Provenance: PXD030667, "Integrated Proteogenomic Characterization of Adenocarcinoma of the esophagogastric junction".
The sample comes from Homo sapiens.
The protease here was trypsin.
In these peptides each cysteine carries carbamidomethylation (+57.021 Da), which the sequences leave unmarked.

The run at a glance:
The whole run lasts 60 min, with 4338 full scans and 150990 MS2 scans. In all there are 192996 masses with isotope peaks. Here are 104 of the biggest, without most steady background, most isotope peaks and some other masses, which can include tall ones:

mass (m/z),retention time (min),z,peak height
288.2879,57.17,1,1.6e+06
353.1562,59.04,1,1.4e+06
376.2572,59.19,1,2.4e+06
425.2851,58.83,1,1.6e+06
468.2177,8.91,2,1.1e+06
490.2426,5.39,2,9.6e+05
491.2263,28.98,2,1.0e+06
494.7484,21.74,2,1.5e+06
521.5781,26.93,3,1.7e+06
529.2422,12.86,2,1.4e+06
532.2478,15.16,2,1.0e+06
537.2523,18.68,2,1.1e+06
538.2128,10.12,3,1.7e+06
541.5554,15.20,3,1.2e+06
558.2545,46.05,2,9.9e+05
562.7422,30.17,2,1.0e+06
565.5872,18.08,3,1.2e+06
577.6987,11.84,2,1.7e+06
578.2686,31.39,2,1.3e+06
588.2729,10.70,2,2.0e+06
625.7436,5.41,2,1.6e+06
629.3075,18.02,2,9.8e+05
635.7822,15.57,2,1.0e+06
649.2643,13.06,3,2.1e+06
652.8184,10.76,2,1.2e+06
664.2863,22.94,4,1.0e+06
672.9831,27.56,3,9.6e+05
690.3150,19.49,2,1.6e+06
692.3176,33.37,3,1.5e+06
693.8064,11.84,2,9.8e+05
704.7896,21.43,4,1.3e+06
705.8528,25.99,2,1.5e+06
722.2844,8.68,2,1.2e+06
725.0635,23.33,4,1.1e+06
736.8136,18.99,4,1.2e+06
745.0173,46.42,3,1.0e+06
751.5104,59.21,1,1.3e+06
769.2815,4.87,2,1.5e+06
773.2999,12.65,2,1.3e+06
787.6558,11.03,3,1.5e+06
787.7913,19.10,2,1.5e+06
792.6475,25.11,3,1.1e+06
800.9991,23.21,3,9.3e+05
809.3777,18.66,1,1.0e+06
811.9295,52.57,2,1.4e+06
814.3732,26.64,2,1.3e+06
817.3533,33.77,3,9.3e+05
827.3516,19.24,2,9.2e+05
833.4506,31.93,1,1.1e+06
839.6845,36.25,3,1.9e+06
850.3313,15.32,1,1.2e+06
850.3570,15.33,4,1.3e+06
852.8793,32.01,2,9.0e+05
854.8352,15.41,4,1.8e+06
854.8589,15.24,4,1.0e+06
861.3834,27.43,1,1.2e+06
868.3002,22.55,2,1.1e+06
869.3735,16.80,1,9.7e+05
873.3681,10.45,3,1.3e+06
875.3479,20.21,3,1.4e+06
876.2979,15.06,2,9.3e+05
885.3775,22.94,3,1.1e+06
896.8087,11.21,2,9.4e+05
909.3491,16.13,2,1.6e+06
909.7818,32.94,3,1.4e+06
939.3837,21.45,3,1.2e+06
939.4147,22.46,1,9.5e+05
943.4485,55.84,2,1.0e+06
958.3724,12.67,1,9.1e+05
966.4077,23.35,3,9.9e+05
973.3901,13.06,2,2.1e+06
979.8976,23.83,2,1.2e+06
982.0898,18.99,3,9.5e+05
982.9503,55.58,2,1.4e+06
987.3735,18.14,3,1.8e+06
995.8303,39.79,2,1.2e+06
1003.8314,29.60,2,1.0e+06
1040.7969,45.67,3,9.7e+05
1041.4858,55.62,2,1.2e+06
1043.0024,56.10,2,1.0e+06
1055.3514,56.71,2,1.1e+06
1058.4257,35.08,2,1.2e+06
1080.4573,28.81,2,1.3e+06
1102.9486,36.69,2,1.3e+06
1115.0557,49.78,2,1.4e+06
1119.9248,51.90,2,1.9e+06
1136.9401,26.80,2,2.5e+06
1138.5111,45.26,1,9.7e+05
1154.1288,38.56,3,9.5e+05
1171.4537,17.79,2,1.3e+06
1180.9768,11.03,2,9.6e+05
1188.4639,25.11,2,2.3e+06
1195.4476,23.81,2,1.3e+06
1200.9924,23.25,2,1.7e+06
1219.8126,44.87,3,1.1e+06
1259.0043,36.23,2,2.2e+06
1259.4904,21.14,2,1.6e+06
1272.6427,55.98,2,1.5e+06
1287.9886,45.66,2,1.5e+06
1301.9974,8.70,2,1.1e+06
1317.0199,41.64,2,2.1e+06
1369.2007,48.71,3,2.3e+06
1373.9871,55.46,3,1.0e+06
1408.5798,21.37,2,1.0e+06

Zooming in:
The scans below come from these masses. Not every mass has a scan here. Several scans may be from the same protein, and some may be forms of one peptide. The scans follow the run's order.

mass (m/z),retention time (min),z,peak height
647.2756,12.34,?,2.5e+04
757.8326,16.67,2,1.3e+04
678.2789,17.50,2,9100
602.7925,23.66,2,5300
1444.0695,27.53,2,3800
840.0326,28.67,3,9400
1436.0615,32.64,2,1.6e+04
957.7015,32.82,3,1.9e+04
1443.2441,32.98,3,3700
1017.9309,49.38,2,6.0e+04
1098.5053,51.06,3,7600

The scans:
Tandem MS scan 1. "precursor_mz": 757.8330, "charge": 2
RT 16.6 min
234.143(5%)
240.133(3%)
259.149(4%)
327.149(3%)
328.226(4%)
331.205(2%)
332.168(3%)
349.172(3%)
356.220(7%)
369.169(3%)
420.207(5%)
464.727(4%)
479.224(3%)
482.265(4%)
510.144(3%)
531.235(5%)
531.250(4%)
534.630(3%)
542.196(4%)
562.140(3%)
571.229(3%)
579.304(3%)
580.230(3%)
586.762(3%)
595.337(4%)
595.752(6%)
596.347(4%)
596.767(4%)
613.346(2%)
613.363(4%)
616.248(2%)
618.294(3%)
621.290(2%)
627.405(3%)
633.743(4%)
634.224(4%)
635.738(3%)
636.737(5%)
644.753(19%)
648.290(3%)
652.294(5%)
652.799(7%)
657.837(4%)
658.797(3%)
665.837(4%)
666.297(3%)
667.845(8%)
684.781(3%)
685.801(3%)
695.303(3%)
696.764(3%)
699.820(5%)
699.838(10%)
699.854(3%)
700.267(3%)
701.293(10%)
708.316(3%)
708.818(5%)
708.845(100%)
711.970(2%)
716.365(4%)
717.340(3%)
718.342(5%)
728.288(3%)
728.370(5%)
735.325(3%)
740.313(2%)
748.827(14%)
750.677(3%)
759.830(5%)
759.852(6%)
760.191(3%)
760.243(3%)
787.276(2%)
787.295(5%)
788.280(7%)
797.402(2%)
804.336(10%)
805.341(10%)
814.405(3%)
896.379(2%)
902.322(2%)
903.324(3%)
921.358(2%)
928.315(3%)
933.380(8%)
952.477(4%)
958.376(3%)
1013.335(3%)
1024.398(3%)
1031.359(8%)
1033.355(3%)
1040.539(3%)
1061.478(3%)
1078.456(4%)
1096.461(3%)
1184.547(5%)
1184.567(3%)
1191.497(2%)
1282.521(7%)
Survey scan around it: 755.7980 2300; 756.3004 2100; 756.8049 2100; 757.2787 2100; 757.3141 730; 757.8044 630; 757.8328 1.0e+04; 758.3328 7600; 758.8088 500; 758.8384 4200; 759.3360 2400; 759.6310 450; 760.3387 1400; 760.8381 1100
Best candidate: LLEKEDS(ph)EAADSK - confident, 99%
Peak assignments: {"y2": 234.14, "y3": 349.17, "y4": 420.21, "y7": 787.30, "y8": 902.32, "y9": 1031.36, "y10++": 580.23, "y11++": 644.75, "y12++": 701.29, "b3": 356.22, "b5": 613.36, "b6": 728.37, "b12++": 684.78, "y8-H3PO4": 804.34, "y9-H3PO4": 933.38, "y9-H2O": 1013.34, "y10-H3PO4": 1061.48, "y10-H3PO4++": 531.24, "y10-H2O++": 571.23, "y11-H3PO4++": 595.75, "y11-H2O++": 635.74, "y12-H3PO4++": 652.29, "b5-H2O": 595.34, "b7-H3PO4": 797.40, "b9-NH3": 1078.46, "a3": 328.23, "p-H3PO4++": 708.85, "p-H2O++": 748.83, "y12-H3PO4++ iso1": 652.80, "y8 iso1": 903.32}

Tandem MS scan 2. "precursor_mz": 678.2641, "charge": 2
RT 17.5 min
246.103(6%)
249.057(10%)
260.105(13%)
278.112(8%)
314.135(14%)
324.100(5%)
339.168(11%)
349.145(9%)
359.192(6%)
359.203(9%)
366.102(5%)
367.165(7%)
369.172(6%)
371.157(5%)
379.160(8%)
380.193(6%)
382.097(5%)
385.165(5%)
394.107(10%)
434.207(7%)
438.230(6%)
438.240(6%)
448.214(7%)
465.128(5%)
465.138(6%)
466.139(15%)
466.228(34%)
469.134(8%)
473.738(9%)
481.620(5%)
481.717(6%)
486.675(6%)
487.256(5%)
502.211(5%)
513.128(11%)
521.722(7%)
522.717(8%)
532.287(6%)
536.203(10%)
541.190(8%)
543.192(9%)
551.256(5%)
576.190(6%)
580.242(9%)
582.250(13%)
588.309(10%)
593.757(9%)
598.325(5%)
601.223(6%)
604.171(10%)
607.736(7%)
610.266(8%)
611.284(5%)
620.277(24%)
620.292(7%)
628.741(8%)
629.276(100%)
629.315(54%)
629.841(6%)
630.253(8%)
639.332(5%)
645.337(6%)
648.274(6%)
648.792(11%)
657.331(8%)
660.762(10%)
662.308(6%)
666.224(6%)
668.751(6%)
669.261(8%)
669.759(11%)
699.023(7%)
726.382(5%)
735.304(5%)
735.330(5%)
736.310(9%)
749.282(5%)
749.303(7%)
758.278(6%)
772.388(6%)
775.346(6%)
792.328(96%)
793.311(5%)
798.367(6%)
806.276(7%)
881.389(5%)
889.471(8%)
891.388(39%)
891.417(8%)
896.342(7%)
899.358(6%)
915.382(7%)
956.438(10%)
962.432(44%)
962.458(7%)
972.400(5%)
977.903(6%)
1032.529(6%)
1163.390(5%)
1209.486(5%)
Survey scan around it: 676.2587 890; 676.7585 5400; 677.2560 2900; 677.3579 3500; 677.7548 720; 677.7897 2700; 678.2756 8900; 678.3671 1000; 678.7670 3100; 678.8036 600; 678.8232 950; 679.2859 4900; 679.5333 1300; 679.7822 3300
Best candidate: S(ph)PEAVGSECPSR - confident, 99%
Peak assignments: {"y3": 359.20, "y5": 648.27, "y6": 735.30, "y7": 792.33, "y8": 891.39, "y9": 962.43, "y9++": 481.72, "b3": 394.11, "b4": 465.14, "y4-NH3": 502.21, "b4-H3PO4": 367.17, "b5-H3PO4": 466.23, "b9-H3PO4": 899.36, "b11-H2O": 1163.39, "a3": 366.10, "p-H3PO4++": 629.28, "p-H2O++": 669.26, "p-NH3++": 669.76}

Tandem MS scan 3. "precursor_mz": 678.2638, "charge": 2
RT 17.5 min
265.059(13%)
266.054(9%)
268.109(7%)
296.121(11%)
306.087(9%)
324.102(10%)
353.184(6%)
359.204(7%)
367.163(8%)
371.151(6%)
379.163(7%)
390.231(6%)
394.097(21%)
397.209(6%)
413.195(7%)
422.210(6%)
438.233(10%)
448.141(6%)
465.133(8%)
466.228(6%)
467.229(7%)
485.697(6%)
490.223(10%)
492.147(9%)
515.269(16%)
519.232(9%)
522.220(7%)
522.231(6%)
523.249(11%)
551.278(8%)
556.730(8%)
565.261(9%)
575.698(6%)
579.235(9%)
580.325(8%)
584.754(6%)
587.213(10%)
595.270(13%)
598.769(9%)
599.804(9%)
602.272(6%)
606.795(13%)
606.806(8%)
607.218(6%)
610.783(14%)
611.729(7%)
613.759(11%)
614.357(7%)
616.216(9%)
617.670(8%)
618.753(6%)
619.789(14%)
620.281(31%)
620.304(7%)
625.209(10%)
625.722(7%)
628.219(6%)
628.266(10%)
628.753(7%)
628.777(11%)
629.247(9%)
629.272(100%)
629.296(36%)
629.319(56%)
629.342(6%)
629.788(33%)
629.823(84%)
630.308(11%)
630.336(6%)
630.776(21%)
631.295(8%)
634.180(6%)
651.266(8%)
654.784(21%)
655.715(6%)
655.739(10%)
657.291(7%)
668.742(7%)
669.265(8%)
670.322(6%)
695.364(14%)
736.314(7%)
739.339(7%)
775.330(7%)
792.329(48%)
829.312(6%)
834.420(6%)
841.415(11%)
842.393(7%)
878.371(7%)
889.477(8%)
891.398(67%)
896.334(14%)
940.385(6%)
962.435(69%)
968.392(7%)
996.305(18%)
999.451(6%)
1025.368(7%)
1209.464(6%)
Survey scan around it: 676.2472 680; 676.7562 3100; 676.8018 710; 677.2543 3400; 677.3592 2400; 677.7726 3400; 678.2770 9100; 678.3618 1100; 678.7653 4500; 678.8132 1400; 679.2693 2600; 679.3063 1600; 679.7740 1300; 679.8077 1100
Same precursor as scan 2 and at about the same time. Shared peaks include that scan's b3, b4, y3, y7, y8 and y9.
Best candidate: S(ph)PEAVGSECPSR - confident, 99%
Peak assignments: {"y3": 359.20, "y4": 519.23, "y7": 792.33, "y8": 891.40, "y9": 962.44, "b2": 265.06, "b3": 394.10, "b4": 465.13, "b3-H3PO4": 296.12, "b4-H3PO4": 367.16, "b5-H3PO4": 466.23, "b6-H3PO4": 523.25, "p-H3PO4++": 629.27, "p-H2O++": 669.27, "int(PEAV)": 397.21}

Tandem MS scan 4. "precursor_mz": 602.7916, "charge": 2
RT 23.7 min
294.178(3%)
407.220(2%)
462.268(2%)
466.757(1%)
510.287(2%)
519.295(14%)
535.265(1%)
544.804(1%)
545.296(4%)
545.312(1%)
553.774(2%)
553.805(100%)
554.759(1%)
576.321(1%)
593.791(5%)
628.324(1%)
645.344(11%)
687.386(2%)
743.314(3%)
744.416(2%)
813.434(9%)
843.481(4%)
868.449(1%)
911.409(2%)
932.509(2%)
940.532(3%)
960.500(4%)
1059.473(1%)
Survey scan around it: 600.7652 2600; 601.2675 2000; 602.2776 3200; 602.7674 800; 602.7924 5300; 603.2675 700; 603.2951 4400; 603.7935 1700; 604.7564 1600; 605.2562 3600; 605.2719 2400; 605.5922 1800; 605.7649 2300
Best candidate: MKSQGLVS(ph)FK - probable, 90%
Peak assignments: {"y2": 294.18, "b6": 645.34, "b7": 744.42, "b8": 911.41, "y4-H3PO4": 462.27, "b6-NH3": 628.32, "b8-H3PO4": 813.43, "b8-H3PO4++": 407.22, "b9-H3PO4": 960.50, "p-H3PO4++": 553.81, "p-H2O++": 593.79}

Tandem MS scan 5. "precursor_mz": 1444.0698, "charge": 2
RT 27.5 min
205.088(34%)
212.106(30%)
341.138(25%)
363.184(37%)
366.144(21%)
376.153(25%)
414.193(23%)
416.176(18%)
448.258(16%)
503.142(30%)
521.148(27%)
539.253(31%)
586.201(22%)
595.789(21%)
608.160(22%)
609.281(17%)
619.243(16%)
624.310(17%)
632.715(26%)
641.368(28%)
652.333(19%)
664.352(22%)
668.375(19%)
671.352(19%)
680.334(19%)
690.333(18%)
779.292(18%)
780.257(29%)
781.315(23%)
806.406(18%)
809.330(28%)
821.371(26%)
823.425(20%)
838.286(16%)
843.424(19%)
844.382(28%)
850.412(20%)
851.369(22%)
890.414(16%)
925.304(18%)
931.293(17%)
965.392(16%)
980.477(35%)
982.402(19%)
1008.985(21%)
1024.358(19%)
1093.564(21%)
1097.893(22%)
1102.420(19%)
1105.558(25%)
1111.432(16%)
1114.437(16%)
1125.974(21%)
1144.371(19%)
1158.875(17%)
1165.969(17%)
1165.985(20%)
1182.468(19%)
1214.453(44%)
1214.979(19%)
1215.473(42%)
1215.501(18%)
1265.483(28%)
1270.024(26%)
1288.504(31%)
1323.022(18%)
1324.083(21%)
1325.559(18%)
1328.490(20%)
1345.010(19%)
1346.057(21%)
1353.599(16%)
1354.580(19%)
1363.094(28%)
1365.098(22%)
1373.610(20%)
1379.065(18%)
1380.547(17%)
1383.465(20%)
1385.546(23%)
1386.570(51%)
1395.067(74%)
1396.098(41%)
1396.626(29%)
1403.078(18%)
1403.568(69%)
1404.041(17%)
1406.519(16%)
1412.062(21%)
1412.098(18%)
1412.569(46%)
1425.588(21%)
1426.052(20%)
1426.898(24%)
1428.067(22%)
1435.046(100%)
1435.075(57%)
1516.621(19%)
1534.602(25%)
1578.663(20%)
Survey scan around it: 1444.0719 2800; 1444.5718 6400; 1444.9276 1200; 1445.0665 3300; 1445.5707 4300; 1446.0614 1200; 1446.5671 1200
Best candidate: ETQTPLATHQS(ph)EEDEEDEEM(ox)VESK - possible, 50%; ETQTPLAT(ph)HQSEEDEEDEEM(ox)VESK - unlikely, 35%
Too few site-determining ions to place the modification firmly.
Peak assignments, taking the likeliest candidate: {"y3": 363.18, "y5": 609.28, "y8": 982.40, "y9": 1111.43, "y19++": 1165.97, "y20++": 1214.45, "b12": 1403.57, "y8-NH3": 965.39, "b3-H2O": 341.14, "b5-H2O": 539.25, "b6-H2O": 652.33, "b12-H2O": 1385.55, "b12-NH3": 1386.57, "p-H3PO4++": 1395.07, "p-CH4SO++": 1412.06, "p-H2O++": 1435.08, "p-CH4SO++ iso1": 1412.57}

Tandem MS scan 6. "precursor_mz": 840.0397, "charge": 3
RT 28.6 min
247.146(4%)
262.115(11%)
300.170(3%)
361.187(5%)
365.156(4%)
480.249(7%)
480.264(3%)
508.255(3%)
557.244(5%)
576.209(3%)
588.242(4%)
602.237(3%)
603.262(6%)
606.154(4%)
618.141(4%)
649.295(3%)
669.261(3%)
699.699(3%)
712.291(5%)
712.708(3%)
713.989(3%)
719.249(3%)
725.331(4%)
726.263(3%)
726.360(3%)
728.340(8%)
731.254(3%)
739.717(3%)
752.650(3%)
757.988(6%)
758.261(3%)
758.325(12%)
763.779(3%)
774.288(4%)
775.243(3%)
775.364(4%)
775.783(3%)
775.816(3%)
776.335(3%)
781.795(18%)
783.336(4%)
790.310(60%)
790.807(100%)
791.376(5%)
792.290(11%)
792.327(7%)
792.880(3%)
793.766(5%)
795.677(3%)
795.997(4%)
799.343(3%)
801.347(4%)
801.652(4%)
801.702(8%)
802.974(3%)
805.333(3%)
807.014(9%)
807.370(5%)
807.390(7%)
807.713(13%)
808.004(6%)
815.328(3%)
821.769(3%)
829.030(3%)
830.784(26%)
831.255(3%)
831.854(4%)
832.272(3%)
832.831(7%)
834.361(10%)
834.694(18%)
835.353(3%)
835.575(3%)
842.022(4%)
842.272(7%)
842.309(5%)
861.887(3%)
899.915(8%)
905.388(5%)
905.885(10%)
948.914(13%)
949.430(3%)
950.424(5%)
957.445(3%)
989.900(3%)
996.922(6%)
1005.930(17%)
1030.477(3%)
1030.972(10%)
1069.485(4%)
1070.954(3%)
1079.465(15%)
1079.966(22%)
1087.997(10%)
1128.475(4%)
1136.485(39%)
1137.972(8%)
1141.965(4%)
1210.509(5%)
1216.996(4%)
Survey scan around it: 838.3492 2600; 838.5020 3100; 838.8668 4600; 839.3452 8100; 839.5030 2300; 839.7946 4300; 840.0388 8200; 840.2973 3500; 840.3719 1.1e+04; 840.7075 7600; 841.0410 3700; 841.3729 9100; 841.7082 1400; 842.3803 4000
Best candidate: VFNFNSSSTSHSSLKS(ph)PSHMEK - likely, 75%; VFNFNSSSTSHSS(ph)LKSPSHMEK - unlikely, 5%
Too few site-determining ions to place the modification firmly.
Peak assignments, taking the likeliest candidate: {"y6": 728.34, "y15++": 861.89, "y16++": 905.39, "y17++": 948.91, "y18++": 1005.93, "y19++": 1079.47, "y20++": 1136.49, "y21+++": 807.01, "b2": 247.15, "b3": 361.19, "b4": 508.26, "y17-H3PO4++": 899.92, "y18-H2O++": 996.92, "y19-H3PO4++": 1030.48, "y19-NH3++": 1070.95, "p-H3PO4+++": 807.39, "p-NH3+++": 834.36, "p-NH3+++ iso1": 834.69, "y16++ iso1": 905.89, "y19++ iso1": 1079.97}

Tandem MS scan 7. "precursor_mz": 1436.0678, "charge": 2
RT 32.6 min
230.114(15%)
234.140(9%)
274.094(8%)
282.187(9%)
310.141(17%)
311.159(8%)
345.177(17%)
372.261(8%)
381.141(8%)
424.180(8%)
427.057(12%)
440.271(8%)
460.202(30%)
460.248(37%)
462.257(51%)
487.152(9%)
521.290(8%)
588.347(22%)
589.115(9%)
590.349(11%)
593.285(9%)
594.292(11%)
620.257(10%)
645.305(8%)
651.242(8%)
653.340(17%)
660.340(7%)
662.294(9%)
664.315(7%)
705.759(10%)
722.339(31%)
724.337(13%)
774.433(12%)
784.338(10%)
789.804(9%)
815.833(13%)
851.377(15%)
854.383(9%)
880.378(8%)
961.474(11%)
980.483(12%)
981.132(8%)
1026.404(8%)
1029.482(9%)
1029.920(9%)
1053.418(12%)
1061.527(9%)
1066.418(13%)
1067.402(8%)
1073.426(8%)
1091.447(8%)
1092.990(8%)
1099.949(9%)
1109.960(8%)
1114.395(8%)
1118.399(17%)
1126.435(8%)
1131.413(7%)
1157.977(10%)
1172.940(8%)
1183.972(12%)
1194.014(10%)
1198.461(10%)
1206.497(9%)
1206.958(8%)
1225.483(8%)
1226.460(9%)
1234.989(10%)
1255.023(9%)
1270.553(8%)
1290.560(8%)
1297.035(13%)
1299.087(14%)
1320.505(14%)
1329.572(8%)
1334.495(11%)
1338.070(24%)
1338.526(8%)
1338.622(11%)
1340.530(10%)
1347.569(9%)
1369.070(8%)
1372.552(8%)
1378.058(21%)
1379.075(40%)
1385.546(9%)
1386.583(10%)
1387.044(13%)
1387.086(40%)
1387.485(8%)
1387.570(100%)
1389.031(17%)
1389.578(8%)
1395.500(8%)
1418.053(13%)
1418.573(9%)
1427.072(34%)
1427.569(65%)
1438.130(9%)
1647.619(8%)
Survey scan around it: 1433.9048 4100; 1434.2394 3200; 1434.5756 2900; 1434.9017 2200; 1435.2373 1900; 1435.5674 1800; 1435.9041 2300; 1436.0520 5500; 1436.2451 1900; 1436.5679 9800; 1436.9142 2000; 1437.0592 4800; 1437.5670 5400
Best candidate: ETQTPLATHQS(ph)EEDEEDEEMVESK - possible, 45%; ETQTPLAT(ph)HQSEEDEEDEEMVESK - unlikely, 10%
Too few site-determining ions to place the modification firmly.
Peak assignments, taking the likeliest candidate: {"y4": 462.26, "y5": 593.29, "y6": 722.34, "y7": 851.38, "y20++": 1206.50, "b4": 460.20, "y3-H2O": 345.18, "b9-H2O": 961.47, "b12-H2O": 1385.55, "b12-NH3": 1386.58, "b14-NH3++": 815.83, "b18-H3PO4++": 1026.40, "b18-H2O++": 1066.42, "b19-NH3++": 1131.41, "p-H3PO4++": 1387.09, "p-H2O++": 1427.07, "p-NH3++": 1427.57}

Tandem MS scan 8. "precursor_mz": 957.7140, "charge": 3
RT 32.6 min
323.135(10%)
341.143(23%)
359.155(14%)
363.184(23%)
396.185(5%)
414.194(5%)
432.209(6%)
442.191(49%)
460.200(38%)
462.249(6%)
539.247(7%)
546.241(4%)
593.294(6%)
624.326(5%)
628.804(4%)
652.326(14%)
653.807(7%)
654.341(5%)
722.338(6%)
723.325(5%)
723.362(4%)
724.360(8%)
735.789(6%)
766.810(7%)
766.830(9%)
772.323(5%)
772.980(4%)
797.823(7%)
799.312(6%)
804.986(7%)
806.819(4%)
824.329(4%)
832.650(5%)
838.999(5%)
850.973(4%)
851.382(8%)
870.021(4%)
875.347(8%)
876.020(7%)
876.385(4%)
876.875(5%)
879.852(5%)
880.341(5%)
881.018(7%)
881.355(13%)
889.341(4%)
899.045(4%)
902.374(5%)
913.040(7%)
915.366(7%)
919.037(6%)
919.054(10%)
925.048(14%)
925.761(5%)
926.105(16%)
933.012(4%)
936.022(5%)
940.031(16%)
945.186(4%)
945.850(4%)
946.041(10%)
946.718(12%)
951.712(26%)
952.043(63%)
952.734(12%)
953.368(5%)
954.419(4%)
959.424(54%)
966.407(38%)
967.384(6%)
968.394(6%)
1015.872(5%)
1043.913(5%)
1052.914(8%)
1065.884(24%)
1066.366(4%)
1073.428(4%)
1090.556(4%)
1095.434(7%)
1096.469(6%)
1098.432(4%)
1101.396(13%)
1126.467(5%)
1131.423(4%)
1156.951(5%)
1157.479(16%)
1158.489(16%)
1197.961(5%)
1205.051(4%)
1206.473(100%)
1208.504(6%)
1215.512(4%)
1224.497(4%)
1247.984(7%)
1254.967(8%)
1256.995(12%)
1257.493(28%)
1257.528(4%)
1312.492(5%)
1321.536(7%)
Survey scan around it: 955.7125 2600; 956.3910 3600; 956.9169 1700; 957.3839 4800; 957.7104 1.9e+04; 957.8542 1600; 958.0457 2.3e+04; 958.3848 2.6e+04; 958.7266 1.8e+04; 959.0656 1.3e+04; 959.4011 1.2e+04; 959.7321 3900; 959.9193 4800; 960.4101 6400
Best candidate: ETQTPLATHQS(ph)EEDEEDEEMVESK - probable, 90%; ETQTPLAT(ph)HQSEEDEEDEEMVESK - unlikely, 10%
Too few site-determining ions to place the modification firmly.
Peak assignments, taking the likeliest candidate: {"y3": 363.18, "y4": 462.25, "y5": 593.29, "y6": 722.34, "y7": 851.38, "y8": 966.41, "y9": 1095.43, "y10": 1224.50, "y13++": 799.31, "y17++": 1065.88, "y18++": 1101.40, "y20++": 1206.47, "y21++": 1257.00, "y22+++": 881.02, "b3": 359.16, "b4": 460.20, "b13++": 766.81, "b14++": 824.33, "b16++": 953.37, "b21++": 1254.97, "y11-H2O": 1321.54, "y20-H3PO4++": 1157.48, "y20-NH3++": 1197.96, "y21-H2O++": 1247.98, "y22-NH3++": 1312.49, "b3-H2O": 341.14, "b4-H2O": 442.19, "b5-H2O": 539.25, "b6-H2O": 652.33, "b7-H2O": 723.36, "b7-NH3": 724.36, "b11-NH3": 1257.53, "b15-H2O++": 879.85, "b15-NH3++": 880.34, "b19-NH3++": 1131.42, "a4": 432.21, "p-H3PO4+++": 925.05, "p-H2O+++": 951.71, "p-NH3+++": 952.04, "y22+++ iso1": 881.36, "y21++ iso1": 1257.49}

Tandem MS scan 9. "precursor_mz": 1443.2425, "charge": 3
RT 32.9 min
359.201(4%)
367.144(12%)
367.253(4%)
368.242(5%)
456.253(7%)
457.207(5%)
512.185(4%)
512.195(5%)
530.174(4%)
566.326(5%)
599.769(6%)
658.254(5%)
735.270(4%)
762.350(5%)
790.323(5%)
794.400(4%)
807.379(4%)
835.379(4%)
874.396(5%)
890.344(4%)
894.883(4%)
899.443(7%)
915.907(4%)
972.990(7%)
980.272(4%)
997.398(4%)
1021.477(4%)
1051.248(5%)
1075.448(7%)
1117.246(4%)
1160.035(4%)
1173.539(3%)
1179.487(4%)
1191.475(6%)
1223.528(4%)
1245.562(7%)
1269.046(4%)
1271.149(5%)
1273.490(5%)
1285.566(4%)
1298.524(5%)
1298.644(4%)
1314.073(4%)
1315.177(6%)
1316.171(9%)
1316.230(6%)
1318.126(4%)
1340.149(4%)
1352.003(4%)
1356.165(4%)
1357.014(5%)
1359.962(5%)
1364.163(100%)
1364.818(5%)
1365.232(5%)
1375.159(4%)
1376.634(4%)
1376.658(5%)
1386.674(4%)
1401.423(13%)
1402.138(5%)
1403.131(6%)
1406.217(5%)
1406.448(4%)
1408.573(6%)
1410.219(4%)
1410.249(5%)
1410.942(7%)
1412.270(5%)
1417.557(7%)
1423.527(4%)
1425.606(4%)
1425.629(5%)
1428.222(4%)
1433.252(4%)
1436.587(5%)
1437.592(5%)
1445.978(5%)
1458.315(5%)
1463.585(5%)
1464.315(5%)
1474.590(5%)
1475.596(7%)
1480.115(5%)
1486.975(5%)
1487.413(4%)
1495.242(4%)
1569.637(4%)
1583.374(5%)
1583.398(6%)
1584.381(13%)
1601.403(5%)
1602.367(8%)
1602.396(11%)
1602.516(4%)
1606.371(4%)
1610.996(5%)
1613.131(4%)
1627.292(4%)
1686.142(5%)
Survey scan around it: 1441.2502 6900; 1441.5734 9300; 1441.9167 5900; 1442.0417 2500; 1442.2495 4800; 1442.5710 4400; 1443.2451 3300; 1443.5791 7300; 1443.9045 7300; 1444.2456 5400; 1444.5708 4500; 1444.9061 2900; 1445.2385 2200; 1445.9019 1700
Best candidate: no reliable match

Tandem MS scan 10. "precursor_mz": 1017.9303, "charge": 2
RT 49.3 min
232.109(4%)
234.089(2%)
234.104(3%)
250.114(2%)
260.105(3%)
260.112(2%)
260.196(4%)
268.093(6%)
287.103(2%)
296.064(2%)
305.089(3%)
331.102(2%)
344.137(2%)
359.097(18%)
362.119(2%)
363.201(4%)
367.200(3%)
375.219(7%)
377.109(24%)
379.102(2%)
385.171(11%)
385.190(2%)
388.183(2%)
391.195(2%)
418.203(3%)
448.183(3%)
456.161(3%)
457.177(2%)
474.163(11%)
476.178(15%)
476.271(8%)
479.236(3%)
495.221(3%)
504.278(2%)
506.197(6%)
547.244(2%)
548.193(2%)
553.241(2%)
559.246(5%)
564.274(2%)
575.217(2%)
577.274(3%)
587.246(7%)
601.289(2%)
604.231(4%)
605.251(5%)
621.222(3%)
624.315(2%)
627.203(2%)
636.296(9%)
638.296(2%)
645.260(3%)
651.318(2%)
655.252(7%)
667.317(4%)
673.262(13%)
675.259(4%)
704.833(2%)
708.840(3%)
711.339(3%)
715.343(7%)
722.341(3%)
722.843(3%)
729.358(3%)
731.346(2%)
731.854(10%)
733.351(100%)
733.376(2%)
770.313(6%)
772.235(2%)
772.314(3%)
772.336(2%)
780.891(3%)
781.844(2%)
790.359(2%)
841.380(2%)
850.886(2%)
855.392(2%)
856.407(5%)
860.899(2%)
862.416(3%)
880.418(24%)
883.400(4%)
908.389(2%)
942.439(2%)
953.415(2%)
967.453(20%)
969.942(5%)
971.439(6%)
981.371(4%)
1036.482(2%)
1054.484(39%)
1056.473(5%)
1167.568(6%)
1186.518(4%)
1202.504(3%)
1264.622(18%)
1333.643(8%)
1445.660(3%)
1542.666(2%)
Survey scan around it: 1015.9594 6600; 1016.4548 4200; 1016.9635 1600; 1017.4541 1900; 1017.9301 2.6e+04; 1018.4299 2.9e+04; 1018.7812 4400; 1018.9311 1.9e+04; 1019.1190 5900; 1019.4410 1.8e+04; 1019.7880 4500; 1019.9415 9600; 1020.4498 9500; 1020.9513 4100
Best candidate: DTCVQS(ph)PISSFPCTDLK - confident, 99%
Peak assignments: {"y2": 260.20, "y3": 375.22, "y4": 476.27, "y5": 636.30, "y6": 733.35, "y7": 880.42, "y8": 967.45, "y9": 1054.48, "y10": 1167.57, "y11": 1264.62, "b3": 377.11, "b4": 476.18, "b5": 604.23, "b8": 981.37, "y6-H2O": 715.34, "y7-H2O": 862.42, "y9-H2O": 1036.48, "y12-H3PO4": 1333.64, "y12-H3PO4++": 667.32, "y13-NH3": 1542.67, "y13-H3PO4++": 731.35, "y14-H3PO4++": 780.89, "y15-H3PO4++": 860.90, "b3-H2O": 359.10, "b6-H3PO4": 673.26, "b7-H3PO4": 770.31, "b8-H3PO4": 883.40, "a4": 448.18, "int(CV-CO)": 232.11, "int(CV)": 260.11, "int(QS(ph))": 296.06, "int(PCTD)": 474.16, "int(QS(ph)PI)": 506.20, "int(PCTDL)": 587.25}

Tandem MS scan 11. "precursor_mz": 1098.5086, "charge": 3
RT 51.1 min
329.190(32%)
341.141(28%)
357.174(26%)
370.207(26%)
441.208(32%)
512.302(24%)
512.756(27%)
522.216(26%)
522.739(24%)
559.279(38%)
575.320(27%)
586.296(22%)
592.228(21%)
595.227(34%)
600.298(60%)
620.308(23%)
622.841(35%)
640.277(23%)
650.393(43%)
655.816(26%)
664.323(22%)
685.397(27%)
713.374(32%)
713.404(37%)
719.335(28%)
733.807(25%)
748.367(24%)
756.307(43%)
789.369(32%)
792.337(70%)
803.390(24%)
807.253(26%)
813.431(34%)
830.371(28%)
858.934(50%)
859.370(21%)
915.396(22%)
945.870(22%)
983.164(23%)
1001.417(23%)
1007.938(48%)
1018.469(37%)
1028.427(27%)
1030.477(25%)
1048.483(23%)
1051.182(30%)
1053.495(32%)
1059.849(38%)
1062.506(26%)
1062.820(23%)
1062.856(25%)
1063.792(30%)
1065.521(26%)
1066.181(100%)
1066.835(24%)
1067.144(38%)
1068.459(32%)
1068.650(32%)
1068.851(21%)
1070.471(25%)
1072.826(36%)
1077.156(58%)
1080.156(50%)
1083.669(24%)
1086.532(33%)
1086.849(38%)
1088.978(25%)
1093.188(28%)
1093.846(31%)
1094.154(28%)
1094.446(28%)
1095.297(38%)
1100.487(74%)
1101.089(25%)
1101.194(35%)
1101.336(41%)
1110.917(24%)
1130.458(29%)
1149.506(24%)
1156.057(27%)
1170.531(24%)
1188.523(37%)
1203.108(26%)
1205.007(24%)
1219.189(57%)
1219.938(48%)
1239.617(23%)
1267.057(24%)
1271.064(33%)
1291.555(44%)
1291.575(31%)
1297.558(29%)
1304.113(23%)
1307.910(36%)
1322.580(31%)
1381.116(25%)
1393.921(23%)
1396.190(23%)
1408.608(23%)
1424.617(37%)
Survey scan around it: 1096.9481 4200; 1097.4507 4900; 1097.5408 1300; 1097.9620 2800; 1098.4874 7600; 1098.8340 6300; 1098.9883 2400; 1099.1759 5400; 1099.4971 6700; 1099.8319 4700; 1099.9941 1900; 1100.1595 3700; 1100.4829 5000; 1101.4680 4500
Best candidate: M(ox)PLLELGGETTPPLSTERS(ph)PEAVGSECPSR - possible, 50%; M(ox)PLLELGGETTPPLS(ph)TERSPEAVGSECPSR - unlikely, 5%
Too few site-determining ions to place the modification firmly.
Peak assignments, taking the likeliest candidate: {"y7": 792.34, "y11": 1188.52, "y13++": 756.31, "y19++": 1068.46, "b5": 600.30, "b6": 713.40, "b19++": 1053.50, "y11-H2O": 1170.53}

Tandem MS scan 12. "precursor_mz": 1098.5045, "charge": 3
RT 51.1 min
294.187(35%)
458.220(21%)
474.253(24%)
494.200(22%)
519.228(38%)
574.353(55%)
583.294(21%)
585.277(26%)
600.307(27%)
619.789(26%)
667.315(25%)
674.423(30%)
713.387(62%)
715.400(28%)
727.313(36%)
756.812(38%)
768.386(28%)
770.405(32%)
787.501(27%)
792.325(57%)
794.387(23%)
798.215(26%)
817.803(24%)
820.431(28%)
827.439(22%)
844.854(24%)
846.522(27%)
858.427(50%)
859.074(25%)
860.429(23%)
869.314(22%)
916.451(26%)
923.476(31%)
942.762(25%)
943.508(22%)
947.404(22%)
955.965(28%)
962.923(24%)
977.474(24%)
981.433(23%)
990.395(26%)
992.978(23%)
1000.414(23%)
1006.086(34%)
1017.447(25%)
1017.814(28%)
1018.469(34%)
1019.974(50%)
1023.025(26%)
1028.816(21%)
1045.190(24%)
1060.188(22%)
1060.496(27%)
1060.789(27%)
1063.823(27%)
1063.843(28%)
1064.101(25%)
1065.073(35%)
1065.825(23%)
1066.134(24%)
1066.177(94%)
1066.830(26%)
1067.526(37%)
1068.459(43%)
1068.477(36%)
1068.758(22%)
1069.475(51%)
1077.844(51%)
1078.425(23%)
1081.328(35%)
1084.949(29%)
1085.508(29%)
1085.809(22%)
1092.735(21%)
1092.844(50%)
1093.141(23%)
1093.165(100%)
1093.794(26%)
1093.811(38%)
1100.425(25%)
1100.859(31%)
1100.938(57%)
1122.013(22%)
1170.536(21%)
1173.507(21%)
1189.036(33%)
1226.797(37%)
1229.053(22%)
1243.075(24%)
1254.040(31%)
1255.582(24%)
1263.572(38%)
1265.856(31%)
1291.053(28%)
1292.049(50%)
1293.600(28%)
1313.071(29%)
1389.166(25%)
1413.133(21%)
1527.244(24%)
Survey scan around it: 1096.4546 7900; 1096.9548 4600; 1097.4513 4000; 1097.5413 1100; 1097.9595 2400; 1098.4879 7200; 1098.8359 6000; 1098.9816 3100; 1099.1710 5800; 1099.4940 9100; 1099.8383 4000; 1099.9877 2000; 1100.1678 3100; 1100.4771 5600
Best candidate: M(ox)PLLELGGETTPPLSTERS(ph)PEAVGSECPSR - possible, 45%; M(ox)PLLELGGETTPPLS(ph)TERSPEAVGSECPSR - unlikely, 10%
Too few site-determining ions to place the modification firmly.
Peak assignments, taking the likeliest candidate: {"y4": 519.23, "y7": 792.33, "y19++": 1068.48, "y24++": 1291.05, "b5": 600.31, "b6": 713.39, "b7": 770.41, "b8": 827.44, "y11-H2O": 1170.54, "y17-NH3++": 962.92, "y23-NH3++": 1254.04, "b23-NH3++": 1243.08, "p-H3PO4+++": 1065.83, "p-NH3+++": 1092.84}

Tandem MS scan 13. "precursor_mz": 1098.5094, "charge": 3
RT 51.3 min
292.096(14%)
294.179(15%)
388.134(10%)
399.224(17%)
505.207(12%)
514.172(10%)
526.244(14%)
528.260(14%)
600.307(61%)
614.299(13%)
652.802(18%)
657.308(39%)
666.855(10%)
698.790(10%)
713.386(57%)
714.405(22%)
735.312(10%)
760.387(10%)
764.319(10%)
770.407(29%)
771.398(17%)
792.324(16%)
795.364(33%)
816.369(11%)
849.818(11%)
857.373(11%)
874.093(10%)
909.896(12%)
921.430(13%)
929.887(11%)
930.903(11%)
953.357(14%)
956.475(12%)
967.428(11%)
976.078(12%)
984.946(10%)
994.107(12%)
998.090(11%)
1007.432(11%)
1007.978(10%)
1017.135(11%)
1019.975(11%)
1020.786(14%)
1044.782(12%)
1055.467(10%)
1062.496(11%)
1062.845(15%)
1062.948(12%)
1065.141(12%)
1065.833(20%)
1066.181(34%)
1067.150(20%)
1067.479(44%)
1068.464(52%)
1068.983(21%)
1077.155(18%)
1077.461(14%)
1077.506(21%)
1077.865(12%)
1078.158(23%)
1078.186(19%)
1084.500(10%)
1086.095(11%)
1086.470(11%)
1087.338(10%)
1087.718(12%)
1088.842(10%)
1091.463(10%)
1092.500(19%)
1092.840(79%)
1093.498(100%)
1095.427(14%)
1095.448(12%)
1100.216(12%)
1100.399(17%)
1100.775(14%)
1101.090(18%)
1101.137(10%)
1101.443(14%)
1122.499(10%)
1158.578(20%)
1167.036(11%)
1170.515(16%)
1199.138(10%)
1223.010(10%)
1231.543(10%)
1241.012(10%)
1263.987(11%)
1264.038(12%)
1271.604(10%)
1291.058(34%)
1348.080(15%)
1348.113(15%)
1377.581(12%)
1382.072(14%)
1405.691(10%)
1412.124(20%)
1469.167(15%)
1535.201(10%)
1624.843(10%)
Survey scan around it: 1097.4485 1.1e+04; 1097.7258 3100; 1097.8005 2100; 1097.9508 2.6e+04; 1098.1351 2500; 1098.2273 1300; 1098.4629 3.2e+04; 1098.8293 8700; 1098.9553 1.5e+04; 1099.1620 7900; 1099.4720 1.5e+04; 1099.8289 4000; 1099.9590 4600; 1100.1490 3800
Best candidate: M(ox)PLLELGGETTPPLSTERS(ph)PEAVGSECPSR - likely, 75%; M(ox)PLLELGGETTPPLS(ph)TERSPEAVGSECPSR - unlikely, 10%
Too few site-determining ions to place the modification firmly.
Peak assignments, taking the likeliest candidate: {"y6": 735.31, "y7": 792.32, "y10": 1091.46, "y19++": 1068.46, "y24++": 1291.06, "y26++": 1412.12, "y28+++": 1017.14, "b5": 600.31, "b6": 713.39, "b7": 770.41, "b9": 956.48, "b11": 1158.58, "y11-H2O": 1170.52, "b3-CH4SO": 294.18, "b20-NH3++": 1093.50, "b24-NH3++": 1271.60, "p-H3PO4+++": 1065.83, "p-H2O+++": 1092.50, "p-NH3+++": 1092.84, "int(PLST)": 399.22, "int(PLSTE)": 528.26}

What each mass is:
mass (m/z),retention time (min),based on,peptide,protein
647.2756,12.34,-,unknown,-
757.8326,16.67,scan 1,LLEKEDS(ph)EAADSK,CRYBG1
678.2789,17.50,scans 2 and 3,S(ph)PEAVGSECPSR,CRYBG1
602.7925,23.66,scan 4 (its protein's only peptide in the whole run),MKSQGLVS(ph)FK,ZNF300 (rests on one peptide)
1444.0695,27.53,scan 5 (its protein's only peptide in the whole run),ETQTPLATHQS(ph)EEDEEDEEM(ox)VESK (site uncertain),DYNC1I1 (rests on one peptide)
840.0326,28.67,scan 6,VFNFNSSSTSHSSLKS(ph)PSHMEK (site uncertain),CRYBG1
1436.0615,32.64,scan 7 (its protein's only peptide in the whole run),ETQTPLATHQS(ph)EEDEEDEEMVESK (only a guess),"DYNC1I1, if the peptide is right (rests on one peptide)"
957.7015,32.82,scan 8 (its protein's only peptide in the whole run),ETQTPLATHQS(ph)EEDEEDEEMVESK (site uncertain),DYNC1I1 (rests on one peptide)
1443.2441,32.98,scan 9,unknown,-
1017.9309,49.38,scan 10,DTCVQS(ph)PISSFPCTDLK,CRYBG1
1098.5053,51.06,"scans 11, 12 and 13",M(ox)PLLELGGETTPPLSTERS(ph)PEAVGSECPSR (site uncertain),CRYBG1

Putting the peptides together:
- Scans 1, 2, 3, 6, 10 and 13: 5 peptides of Beta/gamma crystallin domain-containing protein 1 (CRYBG1, Q9Y4K1). These scans cover residues 812-824, 887-903, 923-952 and 1311-1332 of its 2131 residues. Scans 11 and 12 may belong here too.